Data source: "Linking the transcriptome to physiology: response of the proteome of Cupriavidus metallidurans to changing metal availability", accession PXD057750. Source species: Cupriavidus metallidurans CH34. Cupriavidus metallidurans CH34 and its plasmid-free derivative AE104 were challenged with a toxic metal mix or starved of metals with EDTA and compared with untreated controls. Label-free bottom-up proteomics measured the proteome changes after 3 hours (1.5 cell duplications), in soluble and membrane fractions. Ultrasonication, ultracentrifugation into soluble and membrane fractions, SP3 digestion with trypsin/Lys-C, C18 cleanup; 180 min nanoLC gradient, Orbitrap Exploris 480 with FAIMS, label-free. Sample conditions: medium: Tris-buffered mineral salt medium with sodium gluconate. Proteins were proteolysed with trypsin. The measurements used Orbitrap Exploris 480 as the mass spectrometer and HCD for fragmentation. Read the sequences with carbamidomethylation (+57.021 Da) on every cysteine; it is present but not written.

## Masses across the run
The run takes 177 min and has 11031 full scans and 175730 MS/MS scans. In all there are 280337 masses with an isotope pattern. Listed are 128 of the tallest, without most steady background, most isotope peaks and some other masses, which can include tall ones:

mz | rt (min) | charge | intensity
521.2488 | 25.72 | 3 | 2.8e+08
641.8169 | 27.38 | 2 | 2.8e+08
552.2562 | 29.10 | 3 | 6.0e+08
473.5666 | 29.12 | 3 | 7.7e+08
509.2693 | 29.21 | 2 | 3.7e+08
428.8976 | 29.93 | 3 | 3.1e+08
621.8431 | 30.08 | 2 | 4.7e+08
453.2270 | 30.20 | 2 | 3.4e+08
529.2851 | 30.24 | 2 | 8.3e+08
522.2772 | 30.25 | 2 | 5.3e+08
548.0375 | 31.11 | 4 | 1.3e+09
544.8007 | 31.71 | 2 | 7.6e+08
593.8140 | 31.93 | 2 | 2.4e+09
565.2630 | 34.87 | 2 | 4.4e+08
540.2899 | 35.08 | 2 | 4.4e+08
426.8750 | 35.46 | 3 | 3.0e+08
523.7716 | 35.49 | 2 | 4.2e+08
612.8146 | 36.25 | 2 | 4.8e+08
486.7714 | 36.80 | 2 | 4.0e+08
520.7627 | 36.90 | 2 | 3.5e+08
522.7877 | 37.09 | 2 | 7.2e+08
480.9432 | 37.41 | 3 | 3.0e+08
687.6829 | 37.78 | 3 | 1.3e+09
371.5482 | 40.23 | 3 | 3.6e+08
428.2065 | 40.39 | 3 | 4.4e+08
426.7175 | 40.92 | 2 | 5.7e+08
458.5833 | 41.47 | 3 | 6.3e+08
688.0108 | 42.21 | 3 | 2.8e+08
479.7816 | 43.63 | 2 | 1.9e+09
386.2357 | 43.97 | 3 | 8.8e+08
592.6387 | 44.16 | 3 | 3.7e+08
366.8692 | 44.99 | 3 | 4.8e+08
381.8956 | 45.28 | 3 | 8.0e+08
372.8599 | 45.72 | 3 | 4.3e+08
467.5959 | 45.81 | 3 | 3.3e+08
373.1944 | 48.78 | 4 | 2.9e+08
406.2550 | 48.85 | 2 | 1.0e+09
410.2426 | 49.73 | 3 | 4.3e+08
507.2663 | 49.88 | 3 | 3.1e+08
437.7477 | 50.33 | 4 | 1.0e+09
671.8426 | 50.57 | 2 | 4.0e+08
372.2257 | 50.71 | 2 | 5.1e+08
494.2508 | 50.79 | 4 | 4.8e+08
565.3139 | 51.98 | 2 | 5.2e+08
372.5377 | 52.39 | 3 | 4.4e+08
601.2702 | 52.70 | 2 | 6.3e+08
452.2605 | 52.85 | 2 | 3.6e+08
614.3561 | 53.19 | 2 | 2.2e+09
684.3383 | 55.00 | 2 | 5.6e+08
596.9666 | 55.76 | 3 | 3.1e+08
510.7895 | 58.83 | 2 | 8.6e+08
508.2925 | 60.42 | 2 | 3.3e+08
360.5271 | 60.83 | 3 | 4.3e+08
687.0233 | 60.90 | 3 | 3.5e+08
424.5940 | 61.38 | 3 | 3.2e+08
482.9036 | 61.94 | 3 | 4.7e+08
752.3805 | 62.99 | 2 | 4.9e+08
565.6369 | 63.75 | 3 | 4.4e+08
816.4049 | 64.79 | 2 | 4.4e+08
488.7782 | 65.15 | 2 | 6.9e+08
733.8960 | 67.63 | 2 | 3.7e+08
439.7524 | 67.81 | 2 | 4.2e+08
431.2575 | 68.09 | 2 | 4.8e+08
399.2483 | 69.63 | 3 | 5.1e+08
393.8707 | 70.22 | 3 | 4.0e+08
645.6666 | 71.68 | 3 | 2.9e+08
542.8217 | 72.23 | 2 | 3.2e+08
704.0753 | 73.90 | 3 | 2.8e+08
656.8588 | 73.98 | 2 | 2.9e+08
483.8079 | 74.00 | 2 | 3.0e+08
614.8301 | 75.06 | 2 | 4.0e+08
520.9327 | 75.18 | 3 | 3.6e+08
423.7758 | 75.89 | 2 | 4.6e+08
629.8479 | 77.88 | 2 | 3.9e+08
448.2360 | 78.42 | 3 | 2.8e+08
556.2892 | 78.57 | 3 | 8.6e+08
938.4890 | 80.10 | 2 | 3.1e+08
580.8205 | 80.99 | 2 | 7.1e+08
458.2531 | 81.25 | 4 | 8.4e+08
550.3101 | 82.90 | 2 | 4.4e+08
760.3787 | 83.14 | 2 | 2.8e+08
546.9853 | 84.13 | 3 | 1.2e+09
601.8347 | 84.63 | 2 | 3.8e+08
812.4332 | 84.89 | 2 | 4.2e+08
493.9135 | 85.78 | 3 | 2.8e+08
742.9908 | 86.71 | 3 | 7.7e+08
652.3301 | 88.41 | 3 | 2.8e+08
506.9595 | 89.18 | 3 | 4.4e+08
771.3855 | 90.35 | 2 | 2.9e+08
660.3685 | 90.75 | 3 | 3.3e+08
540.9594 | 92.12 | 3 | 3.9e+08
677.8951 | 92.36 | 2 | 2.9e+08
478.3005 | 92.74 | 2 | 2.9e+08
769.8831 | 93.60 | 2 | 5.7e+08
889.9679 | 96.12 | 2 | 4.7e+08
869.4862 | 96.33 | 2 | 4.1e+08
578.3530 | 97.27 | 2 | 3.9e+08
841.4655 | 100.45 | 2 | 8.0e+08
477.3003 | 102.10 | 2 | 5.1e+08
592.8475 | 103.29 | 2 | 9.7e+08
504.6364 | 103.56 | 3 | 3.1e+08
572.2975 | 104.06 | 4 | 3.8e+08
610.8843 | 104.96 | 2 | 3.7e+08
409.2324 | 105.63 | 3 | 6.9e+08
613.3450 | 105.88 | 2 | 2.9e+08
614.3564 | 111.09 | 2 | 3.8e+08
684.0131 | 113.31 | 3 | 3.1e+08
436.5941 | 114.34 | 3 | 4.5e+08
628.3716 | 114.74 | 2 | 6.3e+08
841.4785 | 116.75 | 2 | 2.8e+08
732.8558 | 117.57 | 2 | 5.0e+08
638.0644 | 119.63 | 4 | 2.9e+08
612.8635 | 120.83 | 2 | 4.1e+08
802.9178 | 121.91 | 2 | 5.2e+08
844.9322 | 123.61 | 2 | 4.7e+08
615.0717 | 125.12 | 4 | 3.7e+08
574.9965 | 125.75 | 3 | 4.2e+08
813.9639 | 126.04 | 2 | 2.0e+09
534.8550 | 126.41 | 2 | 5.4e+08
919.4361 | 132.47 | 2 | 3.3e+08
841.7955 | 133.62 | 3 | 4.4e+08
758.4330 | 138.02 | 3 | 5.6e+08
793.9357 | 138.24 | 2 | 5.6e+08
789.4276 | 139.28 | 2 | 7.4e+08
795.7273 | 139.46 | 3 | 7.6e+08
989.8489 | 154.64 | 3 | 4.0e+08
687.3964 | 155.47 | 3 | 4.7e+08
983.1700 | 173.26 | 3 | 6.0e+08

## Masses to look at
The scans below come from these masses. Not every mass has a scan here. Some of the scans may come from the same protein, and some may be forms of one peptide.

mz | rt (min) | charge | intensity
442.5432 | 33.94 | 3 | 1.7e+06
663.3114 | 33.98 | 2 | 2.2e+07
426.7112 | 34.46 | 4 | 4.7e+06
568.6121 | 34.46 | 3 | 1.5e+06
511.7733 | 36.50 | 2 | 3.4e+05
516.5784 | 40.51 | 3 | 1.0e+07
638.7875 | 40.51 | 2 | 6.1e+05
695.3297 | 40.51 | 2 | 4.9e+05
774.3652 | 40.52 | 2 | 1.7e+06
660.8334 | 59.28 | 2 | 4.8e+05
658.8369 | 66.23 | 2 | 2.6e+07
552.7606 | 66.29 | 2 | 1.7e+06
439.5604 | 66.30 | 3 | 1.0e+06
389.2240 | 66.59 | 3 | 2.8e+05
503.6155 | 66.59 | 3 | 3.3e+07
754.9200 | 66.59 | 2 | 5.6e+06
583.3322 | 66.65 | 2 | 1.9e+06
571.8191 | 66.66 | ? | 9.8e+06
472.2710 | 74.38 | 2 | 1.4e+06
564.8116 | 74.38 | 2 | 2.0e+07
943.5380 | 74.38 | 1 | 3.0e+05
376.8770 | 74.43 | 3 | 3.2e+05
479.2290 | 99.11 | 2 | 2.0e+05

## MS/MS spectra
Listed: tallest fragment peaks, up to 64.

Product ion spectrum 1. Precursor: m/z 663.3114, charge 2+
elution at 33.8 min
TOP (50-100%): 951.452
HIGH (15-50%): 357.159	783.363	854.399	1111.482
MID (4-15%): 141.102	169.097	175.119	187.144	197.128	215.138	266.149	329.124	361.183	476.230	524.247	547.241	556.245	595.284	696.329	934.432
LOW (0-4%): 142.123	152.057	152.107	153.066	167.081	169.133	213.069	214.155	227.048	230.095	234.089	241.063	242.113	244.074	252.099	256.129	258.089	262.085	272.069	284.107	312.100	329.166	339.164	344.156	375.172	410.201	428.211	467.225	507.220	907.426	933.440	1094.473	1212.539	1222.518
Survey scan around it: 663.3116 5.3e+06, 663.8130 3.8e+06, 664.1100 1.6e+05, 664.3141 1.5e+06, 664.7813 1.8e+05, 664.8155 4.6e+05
Top hit: LTCPASTAYGER, 99%
From: Peptidyl-prolyl cis-trans isomerase (Rmet_5623, Q1LBJ4)
Peak assignments:
141.102: int. PA-CO
169.097: int. PA
175.119: y1
187.144: a2
197.128: b2-H2O
215.138: b2
230.095: int. CP-CO
234.089: int. TC-CO
244.074: int. TC-H2O
256.129: int. PAS
258.089: int. CP
262.085: int. TC
344.156: y3-NH3
357.159: b3-H2O
361.183: y3
375.172: b3
428.211: int. PASTA
467.225: y9-H2O++
476.230: y9++
507.220: y4-NH3
524.247: y4
547.241: y10-H2O++
556.245: y10++
595.284: y5
696.329: y6
783.363: y7
854.399: y8
933.440: y9-H2O
934.432: y9-NH3
951.452: y9
1111.482: y10
1212.539: y11

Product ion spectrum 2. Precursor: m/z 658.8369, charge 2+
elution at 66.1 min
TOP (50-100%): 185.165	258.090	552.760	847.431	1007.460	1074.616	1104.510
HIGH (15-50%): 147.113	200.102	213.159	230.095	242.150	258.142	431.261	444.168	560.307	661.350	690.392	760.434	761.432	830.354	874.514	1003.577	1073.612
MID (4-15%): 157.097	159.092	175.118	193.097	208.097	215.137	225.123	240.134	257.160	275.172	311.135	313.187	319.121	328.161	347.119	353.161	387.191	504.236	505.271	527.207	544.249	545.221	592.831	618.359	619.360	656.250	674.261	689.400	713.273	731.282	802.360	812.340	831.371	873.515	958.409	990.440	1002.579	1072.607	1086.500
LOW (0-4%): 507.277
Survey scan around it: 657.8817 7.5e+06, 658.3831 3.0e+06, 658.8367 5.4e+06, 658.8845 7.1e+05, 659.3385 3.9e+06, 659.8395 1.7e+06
Top hit: VIPCWTEGVQK, 99%
From: Peptidyl-prolyl cis-trans isomerase (Rmet_5623, Q1LBJ4)
Peak assignments:
147.113: y1
157.097: int. GV
159.092: imm(W)
185.165: a2
213.159: b2
230.095: int. PC-CO
257.160: y2-H2O
258.090: int. PC
258.142: y2-NH3
275.172: y2
319.121: int. CW-CO
347.119: int. CW
431.261: y4
444.168: int. PCW
504.236: y8++
544.249: y9-NH3++
545.221: int. PCWT
552.760: y9++
560.307: y5
661.350: y6
674.261: int. PCWTE
731.282: int. PCWTEG
847.431: y7
990.440: y8-NH3
1007.460: y8
1086.500: y9-H2O
1104.510: y9
Probable co-eluting peptide: LQAQIAALTTQR/2 at m/z 657.38, with y1 175.118, b2 242.150, b3 313.187, y4 505.271, y5 618.359, y7 760.434, y8 873.515, y10 1072.607

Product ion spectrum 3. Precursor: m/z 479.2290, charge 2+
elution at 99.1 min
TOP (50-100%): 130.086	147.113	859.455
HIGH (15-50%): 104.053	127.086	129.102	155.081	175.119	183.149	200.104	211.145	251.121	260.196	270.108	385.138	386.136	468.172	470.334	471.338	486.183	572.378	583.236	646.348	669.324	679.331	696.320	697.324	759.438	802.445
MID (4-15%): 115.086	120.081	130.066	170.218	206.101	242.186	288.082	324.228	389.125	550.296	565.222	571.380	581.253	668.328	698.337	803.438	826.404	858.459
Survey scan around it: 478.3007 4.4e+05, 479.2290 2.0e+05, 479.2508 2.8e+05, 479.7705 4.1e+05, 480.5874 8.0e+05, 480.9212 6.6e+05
Top hit: no confident match

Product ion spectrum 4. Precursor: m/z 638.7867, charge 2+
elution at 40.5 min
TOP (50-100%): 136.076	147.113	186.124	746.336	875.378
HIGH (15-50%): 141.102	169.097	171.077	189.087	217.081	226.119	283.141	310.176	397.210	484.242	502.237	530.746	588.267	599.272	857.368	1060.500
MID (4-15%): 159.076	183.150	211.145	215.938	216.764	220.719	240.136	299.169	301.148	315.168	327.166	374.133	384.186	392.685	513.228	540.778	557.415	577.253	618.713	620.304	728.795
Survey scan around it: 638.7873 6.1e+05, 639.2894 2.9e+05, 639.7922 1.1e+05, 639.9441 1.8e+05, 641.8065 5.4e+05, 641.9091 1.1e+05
Top hit: TDGKEFDSSYK, 99%
From: Peptidyl-prolyl cis-trans isomerase (Rmet_5623, Q1LBJ4)
Peak assignments:
136.076: imm(Y)
147.113: y1
186.124: int. GK
189.087: a2
217.081: b2
310.176: y2
315.168: int. GKE
384.186: b4-H2O
397.210: y3
484.242: y4
502.237: y8++
513.228: b5-H2O
530.746: y9++
588.267: y10++
599.272: y5
746.336: y6
857.368: y7-H2O
875.378: y7
1060.500: y9

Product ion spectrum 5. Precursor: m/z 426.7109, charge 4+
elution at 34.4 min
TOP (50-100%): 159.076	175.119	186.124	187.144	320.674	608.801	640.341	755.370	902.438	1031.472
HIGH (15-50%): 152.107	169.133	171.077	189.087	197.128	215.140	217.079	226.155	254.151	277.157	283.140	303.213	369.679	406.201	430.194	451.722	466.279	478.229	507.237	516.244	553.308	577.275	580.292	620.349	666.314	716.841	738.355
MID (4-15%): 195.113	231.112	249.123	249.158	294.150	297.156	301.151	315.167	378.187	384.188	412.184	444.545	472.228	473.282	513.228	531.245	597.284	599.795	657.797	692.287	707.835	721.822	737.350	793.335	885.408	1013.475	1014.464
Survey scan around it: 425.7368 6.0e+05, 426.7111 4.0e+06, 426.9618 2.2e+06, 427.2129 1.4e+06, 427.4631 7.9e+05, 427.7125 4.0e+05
Top hit: GTLTDGKEFDSSYKR, 99%
From: Peptidyl-prolyl cis-trans isomerase (Rmet_5623, Q1LBJ4)
Peak assignments:
159.076: b2
175.119: y1
186.124: int. GK
187.144: int. TL-CO
197.128: int. TL-H2O
215.140: int. TL
254.151: b3-H2O
277.157: y4++
297.156: int. GKE-H2O
301.151: int. DGK
303.213: y2
315.167: int. GKE
320.674: y5++
369.679: y6-NH3++
378.187: y6++
406.201: y10+++
430.194: int. DGKE
444.545: y11+++
451.722: y7++
466.279: y3
478.229: y12+++
507.237: y8-H2O++
516.244: y8++
553.308: y4
580.292: y9++
599.795: y10-H2O++
608.801: y10++
640.341: y5
657.797: y11-NH3++
666.314: y11++
707.835: y12-H2O++
716.841: y12++
737.350: y6-H2O
755.370: y6
885.408: y7-NH3
902.438: y7
1013.475: y8-H2O
1031.472: y8

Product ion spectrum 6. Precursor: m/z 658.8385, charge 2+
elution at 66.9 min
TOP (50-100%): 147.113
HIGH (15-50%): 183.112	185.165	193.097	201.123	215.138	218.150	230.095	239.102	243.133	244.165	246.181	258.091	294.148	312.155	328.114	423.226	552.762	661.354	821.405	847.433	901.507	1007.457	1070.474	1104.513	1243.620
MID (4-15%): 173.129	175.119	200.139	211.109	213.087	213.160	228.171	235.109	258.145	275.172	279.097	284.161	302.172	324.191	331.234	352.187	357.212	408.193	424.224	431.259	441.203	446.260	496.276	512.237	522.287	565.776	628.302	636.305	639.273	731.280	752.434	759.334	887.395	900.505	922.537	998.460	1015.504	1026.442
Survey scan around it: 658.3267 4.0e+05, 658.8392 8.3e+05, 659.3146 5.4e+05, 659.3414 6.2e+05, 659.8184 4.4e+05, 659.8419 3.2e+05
Same precursor as scan 2. The peaks in common include that scan's y1, y2, y4, y6, y7, y8, y9 and y9++.
Top hit: VIPCWTEGVQK, 99%
From: Peptidyl-prolyl cis-trans isomerase (Rmet_5623, Q1LBJ4)
Peak assignments:
147.113: y1
185.165: a2
213.160: b2
258.145: y2-NH3
275.172: y2
357.212: y3-NH3
424.224: y7++
431.259: y4
552.762: y9++
661.354: y6
731.280: int. PCWTEG
847.433: y7
1007.457: y8
1104.513: y9

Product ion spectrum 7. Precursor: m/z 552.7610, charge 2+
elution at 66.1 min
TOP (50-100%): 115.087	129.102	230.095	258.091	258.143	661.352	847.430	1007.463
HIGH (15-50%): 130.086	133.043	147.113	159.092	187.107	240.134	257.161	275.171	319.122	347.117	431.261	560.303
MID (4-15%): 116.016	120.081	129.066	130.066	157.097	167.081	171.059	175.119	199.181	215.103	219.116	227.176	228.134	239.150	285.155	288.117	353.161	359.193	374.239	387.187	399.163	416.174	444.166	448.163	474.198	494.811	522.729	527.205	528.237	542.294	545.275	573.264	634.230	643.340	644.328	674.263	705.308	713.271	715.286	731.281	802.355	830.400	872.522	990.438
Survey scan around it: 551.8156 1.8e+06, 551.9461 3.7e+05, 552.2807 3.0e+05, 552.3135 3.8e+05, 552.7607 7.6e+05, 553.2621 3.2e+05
Relative to scan 2, this peptide measures about 212.15 Da lighter. Shared peaks include scan 2's y1, y2, y4, y5, y6, y7 and y8.
Top hit: PCWTEGVQK, 99%
From: Peptidyl-prolyl cis-trans isomerase (Rmet_5623, Q1LBJ4)
Peak assignments:
129.102: y1-H2O
130.086: y1-NH3
133.043: imm(C(cam))
147.113: y1
157.097: int. GV
159.092: imm(W)
228.134: int. VQ
230.095: a2
257.161: y2-H2O
258.091: b2
258.143: y2-NH3
275.171: y2
285.155: int. GVQ
288.117: int. TEG
319.122: int. CW-CO
347.117: int. CW
374.239: y3
387.187: int. TEGV
416.174: a3
431.261: y4
444.166: b3
448.163: int. CWT
474.198: int. WTEG
527.205: b4-H2O
542.294: y5-H2O
560.303: y5
643.340: y6-H2O
644.328: y6-NH3
661.352: y6
674.263: b5
713.271: b6-H2O
731.281: b6
830.400: y7-NH3
847.430: y7
990.438: y8-NH3
1007.463: y8

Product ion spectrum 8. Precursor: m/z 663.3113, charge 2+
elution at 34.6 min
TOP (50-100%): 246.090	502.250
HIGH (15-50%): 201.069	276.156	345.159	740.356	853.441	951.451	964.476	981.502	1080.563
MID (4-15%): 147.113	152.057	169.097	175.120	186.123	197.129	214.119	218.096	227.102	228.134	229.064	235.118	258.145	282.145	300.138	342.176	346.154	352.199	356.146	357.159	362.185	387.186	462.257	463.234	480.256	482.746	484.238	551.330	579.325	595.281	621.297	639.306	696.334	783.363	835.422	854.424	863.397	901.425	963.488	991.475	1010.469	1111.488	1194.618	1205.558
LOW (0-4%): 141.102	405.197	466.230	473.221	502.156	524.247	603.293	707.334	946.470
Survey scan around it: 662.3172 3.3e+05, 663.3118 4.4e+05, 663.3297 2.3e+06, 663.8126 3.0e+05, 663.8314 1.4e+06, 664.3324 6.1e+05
The same precursor as scan 1. Shared peaks include that scan's y1, y4, y5, y6, y7, y9 and y10.
Top hit: LTCPASTAYGER, 90%
From: Peptidyl-prolyl cis-trans isomerase (Rmet_5623, Q1LBJ4)
Peak assignments:
175.120: y1
197.129: b2-H2O
357.159: b3-H2O
524.247: y4
595.281: y5
696.334: y6
783.363: y7
951.451: y9
1111.488: y10

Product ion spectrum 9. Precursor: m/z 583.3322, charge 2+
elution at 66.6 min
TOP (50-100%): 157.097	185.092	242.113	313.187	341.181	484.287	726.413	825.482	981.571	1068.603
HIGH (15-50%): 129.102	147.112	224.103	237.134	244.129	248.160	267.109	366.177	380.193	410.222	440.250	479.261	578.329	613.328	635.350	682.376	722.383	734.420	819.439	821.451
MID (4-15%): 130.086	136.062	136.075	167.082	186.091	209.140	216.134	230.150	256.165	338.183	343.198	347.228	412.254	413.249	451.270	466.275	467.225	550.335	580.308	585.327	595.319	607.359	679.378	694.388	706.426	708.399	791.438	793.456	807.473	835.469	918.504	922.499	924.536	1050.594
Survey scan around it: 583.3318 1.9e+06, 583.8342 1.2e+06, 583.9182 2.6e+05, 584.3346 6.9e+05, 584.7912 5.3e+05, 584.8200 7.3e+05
Top hit: PSGVVIEHVTK, 99%
From: Peptidyl-prolyl cis-trans isomerase (Rmet_5623, Q1LBJ4)
Peak assignments:
129.102: y1-H2O
130.086: y1-NH3
147.112: y1
157.097: a2
167.082: b2-H2O
185.092: b2
209.140: int. HV-CO
224.103: b3-H2O
230.150: y2-H2O
237.134: int. HV
242.113: b3
244.129: int. SGV
248.160: y2
256.165: int. GVV
267.109: int. EH
313.187: a4
338.183: int. HVT
341.181: b4
343.198: int. SGVV
347.228: y3
366.177: int. EHV
380.193: int. IEH
410.222: b8++
412.254: a5
413.249: y7++
440.250: b5
466.275: y4-H2O
467.225: int. EHVT
479.261: int. VIEH
484.287: y4
595.319: y5-H2O
613.328: y5
682.376: b7
708.399: y6-H2O
726.413: y6
791.438: a8
807.473: y7-H2O
819.439: b8
825.482: y7
918.504: b9
981.571: y9
1050.594: y10-H2O
1068.603: y10

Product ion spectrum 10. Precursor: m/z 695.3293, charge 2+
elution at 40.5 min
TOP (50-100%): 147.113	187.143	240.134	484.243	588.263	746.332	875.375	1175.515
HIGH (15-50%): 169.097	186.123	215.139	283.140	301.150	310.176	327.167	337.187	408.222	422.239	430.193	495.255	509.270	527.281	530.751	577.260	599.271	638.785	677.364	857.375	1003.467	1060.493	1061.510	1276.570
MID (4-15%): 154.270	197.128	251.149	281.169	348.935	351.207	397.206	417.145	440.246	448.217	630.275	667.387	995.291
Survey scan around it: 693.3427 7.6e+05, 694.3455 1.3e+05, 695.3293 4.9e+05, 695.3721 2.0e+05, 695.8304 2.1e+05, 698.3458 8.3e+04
Relative to scan 4, this peptide measures about 113.09 Da heavier. The two peak together, so the shorter may have broken off the longer in the ion source. Shared peaks include that scan's y3, y4, y5, y6, y7, y9, y9++ and y10++.
Top hit: LTDGKEFDSSYK, 99%
From: Peptidyl-prolyl cis-trans isomerase (Rmet_5623, Q1LBJ4)
Peak assignments:
147.113: y1
186.123: int. GK
187.143: a2
197.128: b2-H2O
215.139: b2
301.150: int. DGK
310.176: y2
397.206: y3
430.193: int. DGKE
484.243: y4
530.751: y9++
588.263: y10++
599.271: y5
630.275: y11-NH3++
638.785: y11++
746.332: y6
857.375: y7-H2O
875.375: y7
1003.467: y8
1060.493: y9
1175.515: y10
1276.570: y11

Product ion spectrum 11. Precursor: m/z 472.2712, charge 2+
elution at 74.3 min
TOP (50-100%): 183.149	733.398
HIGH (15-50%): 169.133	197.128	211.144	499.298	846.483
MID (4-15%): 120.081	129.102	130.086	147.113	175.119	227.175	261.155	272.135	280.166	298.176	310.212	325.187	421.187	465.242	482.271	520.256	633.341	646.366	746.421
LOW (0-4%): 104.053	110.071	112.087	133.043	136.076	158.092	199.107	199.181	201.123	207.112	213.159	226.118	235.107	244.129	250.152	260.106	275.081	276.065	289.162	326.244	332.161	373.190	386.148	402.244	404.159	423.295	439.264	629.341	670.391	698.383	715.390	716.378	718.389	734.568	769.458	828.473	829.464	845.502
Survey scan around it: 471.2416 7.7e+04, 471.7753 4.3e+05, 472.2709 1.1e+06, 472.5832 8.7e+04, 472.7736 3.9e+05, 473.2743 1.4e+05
Top hit: PISFPLNR, 99%
From: Peptidyl-prolyl cis-trans isomerase (Rmet_5623, Q1LBJ4)
Peak assignments:
112.087: imm(R-NH3)
120.081: imm(F)
158.092: y1-NH3
175.119: y1
183.149: a2
201.123: int. IS
207.112: int. SF-CO
211.144: b2
235.107: int. SF
250.152: y4++
272.135: y2-NH3
280.166: b3-H2O
289.162: y2
298.176: b3
325.187: int. PLN
332.161: int. SFP
402.244: y3
482.271: y4-NH3
499.298: y4
629.341: y5-NH3
646.366: y5
715.390: y6-H2O
716.378: y6-NH3
733.398: y6
828.473: y7-H2O
829.464: y7-NH3
846.483: y7

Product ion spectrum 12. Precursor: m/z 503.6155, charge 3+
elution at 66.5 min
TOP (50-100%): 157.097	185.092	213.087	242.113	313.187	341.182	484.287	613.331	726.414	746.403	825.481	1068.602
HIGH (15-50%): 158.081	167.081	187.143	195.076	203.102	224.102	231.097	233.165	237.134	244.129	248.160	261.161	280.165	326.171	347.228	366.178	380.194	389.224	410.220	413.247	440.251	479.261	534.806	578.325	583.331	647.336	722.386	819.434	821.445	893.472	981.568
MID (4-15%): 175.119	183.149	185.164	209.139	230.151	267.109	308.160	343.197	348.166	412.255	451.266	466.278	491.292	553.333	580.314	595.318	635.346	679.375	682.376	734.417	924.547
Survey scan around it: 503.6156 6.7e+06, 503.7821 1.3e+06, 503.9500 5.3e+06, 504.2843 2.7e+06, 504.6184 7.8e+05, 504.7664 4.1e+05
Against scan 9, the neutral mass is about 343.17 Da heavier. The peaks in common include scan 9's y3, y4, y5, y6, y7, y7++, y9 and y10.
Top hit: ETLPSGVVIEHVTK, 99%
From: Peptidyl-prolyl cis-trans isomerase (Rmet_5623, Q1LBJ4)
Peak assignments:
157.097: int. GV
167.081: int. PS-H2O
185.092: int. PS
203.102: a2
209.139: int. HV-CO
213.087: b2-H2O
224.102: int. PSG-H2O
230.151: y2-H2O
231.097: b2
237.134: int. HV
242.113: int. PSG
244.129: int. SGV
248.160: y2
267.109: int. EH
326.171: b3-H2O
341.182: int. PSGV
343.197: int. SGVV
347.228: y3
348.166: int. EHV-H2O
366.178: int. EHV
380.194: int. IEH
389.224: y11+++
413.247: y7++
440.251: int. PSGVV
466.278: y4-H2O
479.261: int. VIEH
484.287: y4
491.292: y9++
534.806: y10++
553.333: int. PSGVVI
583.331: y11++
595.318: y5-H2O
613.331: y5
726.414: y6
825.481: y7
924.547: y8
981.568: y9
1068.602: y10

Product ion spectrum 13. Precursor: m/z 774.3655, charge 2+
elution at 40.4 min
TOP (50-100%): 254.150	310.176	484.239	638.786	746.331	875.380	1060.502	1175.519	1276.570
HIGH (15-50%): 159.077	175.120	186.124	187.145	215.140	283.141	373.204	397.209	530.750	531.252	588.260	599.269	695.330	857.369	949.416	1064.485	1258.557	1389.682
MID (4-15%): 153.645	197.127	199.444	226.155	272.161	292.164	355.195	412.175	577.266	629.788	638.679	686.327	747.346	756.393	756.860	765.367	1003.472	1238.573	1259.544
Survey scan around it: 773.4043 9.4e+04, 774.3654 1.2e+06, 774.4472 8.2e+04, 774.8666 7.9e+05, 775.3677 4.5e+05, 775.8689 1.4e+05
Relative to scan 5, this peptide measures about 156.10 Da lighter. Recurring here: that scan's b2. Shifted by that mass: that scan's y3 to 310.176 (y2 here), y4 to 397.209 (y3 here), y5 to 484.239 (y4 here), y6 to 599.269 (y5 here), y7 to 746.331 (y6 here).
Top hit: GTLTDGKEFDSSYK, 99%
From: Peptidyl-prolyl cis-trans isomerase (Rmet_5623, Q1LBJ4)
Peak assignments:
159.077: b2
186.124: int. GK
187.145: int. TL-CO
197.127: int. TL-H2O
215.140: int. TL
254.150: b3-H2O
272.161: b3
292.164: y2-H2O
310.176: y2
355.195: b4-H2O
373.204: b4
397.209: y3
484.239: y4
530.750: y9++
531.252: y9++ iso1
588.260: y10++
599.269: y5
629.788: y11-H2O++
638.786: y11++
686.327: y12-H2O++
695.330: y12++
746.331: y6
765.367: precursor-H2O++
857.369: y7-H2O
875.380: y7
1003.472: y8
1060.502: y9
1064.485: b10
1175.519: y10
1238.573: b12
1258.557: y11-H2O
1259.544: y11-NH3
1276.570: y11

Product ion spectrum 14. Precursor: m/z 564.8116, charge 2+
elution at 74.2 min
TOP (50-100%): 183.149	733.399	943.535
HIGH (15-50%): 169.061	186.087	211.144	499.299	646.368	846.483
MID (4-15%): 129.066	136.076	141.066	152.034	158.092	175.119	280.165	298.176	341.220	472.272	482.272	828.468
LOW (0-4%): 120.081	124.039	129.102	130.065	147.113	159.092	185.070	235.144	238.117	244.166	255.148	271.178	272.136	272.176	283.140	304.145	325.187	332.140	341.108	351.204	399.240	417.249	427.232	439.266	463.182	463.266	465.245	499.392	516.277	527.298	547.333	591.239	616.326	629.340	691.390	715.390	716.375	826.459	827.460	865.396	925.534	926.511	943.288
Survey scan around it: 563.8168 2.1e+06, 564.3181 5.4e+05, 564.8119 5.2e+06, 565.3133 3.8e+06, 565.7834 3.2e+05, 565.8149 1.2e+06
Compared with scan 11, the neutral mass is about 185.08 Da heavier. The two peak together, so the shorter may have broken off the longer in the ion source. The peaks in common include that scan's y1, y4, y5, y6 and y7.
Top hit: GQPISFPLNR, 99%
From: Peptidyl-prolyl cis-trans isomerase (Rmet_5623, Q1LBJ4)
Peak assignments:
120.081: imm(F)
158.092: a2
169.061: b2-NH3
175.119: y1
183.149: int. PI-CO
186.087: b2
211.144: int. PI
255.148: a3
272.136: y2-NH3
280.165: int. PIS-H2O
283.140: b3
298.176: int. PIS
325.187: int. PLN
463.266: y8-H2O++
465.245: b5-H2O
472.272: y8++
482.272: y4-NH3
499.299: y4
527.298: y9-H2O++
629.340: y5-NH3
646.368: y5
715.390: y6-H2O
716.375: y6-NH3
733.399: y6
828.468: y7-H2O
846.483: y7
925.534: y8-H2O
926.511: y8-NH3
943.535: y8

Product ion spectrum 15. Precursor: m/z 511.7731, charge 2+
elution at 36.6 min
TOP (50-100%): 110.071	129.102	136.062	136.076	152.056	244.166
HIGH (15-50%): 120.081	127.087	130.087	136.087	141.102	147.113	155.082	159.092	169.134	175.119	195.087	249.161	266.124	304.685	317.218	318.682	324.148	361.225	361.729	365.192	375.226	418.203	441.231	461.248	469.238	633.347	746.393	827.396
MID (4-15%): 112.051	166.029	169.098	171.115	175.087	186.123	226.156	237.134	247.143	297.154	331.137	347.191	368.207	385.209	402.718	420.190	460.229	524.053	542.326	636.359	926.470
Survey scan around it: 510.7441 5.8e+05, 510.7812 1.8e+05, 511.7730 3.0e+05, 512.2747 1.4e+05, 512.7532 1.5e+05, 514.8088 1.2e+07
Top hit: none found

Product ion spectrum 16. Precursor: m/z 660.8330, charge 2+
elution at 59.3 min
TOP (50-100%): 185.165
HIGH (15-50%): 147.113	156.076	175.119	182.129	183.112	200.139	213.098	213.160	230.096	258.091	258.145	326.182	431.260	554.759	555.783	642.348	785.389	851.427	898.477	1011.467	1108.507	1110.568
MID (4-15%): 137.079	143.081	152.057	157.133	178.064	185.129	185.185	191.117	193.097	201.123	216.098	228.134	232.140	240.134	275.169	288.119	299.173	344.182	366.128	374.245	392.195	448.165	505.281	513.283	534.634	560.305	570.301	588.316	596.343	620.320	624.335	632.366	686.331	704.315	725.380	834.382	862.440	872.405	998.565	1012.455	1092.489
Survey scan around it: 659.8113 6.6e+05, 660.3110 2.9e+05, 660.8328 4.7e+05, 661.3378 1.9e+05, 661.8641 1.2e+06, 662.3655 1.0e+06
Compared with scan 6, this peptide measures about 3.99 Da heavier. Recurring here: that scan's b2, y1, y2 and y4. Moved by the same mass, divided by the ion's charge: that scan's y7 to 851.427, y8 to 1011.467, y9 to 1108.507, y9++ to 554.759.
Top hit: VIPCW(+3.99)TEGVQK, 90%
From: Peptidyl-prolyl cis-trans isomerase (Rmet_5623, Q1LBJ4)
Peak assignments:
147.113: y1
185.165: a2
213.160: b2
258.145: y2-NH3
275.169: y2
288.119: int. TEG
374.245: y3
431.260: y4
448.165: int. PCW(+3.99)
554.759: y9++
560.305: y5
851.427: y7
872.405: b7-H2O
1011.467: y8
1108.507: y9

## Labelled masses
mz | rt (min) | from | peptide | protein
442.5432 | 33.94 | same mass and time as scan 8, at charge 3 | LTCPASTAYGER | Peptidyl-prolyl cis-trans isomerase (Q1LBJ4)
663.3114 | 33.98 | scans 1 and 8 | LTCPASTAYGER | Peptidyl-prolyl cis-trans isomerase (Q1LBJ4)
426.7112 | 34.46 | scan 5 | GTLTDGKEFDSSYKR | Peptidyl-prolyl cis-trans isomerase (Q1LBJ4)
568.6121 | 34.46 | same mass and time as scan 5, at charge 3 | GTLTDGKEFDSSYKR | Peptidyl-prolyl cis-trans isomerase (Q1LBJ4)
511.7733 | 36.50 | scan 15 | unassigned | -
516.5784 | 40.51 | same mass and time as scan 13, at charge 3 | GTLTDGKEFDSSYK | Peptidyl-prolyl cis-trans isomerase (Q1LBJ4)
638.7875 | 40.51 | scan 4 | TDGKEFDSSYK | Peptidyl-prolyl cis-trans isomerase (Q1LBJ4)
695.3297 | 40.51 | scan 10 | LTDGKEFDSSYK | Peptidyl-prolyl cis-trans isomerase (Q1LBJ4)
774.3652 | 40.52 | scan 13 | GTLTDGKEFDSSYK | Peptidyl-prolyl cis-trans isomerase (Q1LBJ4)
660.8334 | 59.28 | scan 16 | VIPCW(+3.99)TEGVQK | Peptidyl-prolyl cis-trans isomerase (Q1LBJ4)
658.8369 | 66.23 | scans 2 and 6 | VIPCWTEGVQK | Peptidyl-prolyl cis-trans isomerase (Q1LBJ4)
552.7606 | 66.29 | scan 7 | PCWTEGVQK | Peptidyl-prolyl cis-trans isomerase (Q1LBJ4)
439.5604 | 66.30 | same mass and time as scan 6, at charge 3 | VIPCWTEGVQK | Peptidyl-prolyl cis-trans isomerase (Q1LBJ4)
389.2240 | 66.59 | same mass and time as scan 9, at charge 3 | PSGVVIEHVTK | Peptidyl-prolyl cis-trans isomerase (Q1LBJ4)
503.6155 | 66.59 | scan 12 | ETLPSGVVIEHVTK | Peptidyl-prolyl cis-trans isomerase (Q1LBJ4)
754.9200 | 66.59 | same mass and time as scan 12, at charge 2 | ETLPSGVVIEHVTK | Peptidyl-prolyl cis-trans isomerase (Q1LBJ4)
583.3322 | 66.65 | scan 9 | PSGVVIEHVTK | Peptidyl-prolyl cis-trans isomerase (Q1LBJ4)
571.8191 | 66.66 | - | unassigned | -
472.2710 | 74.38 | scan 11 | PISFPLNR | Peptidyl-prolyl cis-trans isomerase (Q1LBJ4)
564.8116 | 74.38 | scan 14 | GQPISFPLNR | Peptidyl-prolyl cis-trans isomerase (Q1LBJ4)
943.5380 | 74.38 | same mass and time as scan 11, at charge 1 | PISFPLNR | Peptidyl-prolyl cis-trans isomerase (Q1LBJ4)
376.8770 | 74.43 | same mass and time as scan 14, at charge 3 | GQPISFPLNR | Peptidyl-prolyl cis-trans isomerase (Q1LBJ4)
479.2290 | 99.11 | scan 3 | unassigned | -

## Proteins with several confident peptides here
- Scans 1, 2, 4, 5, 6, 7, 8, 9, 10, 11, 12, 13, 14 and 16: 11 peptides of Peptidyl-prolyl cis-trans isomerase (Rmet_5623, Q1LBJ4). These scans cover residues 22-35, 53-88 and 97-108 of its 131 residues.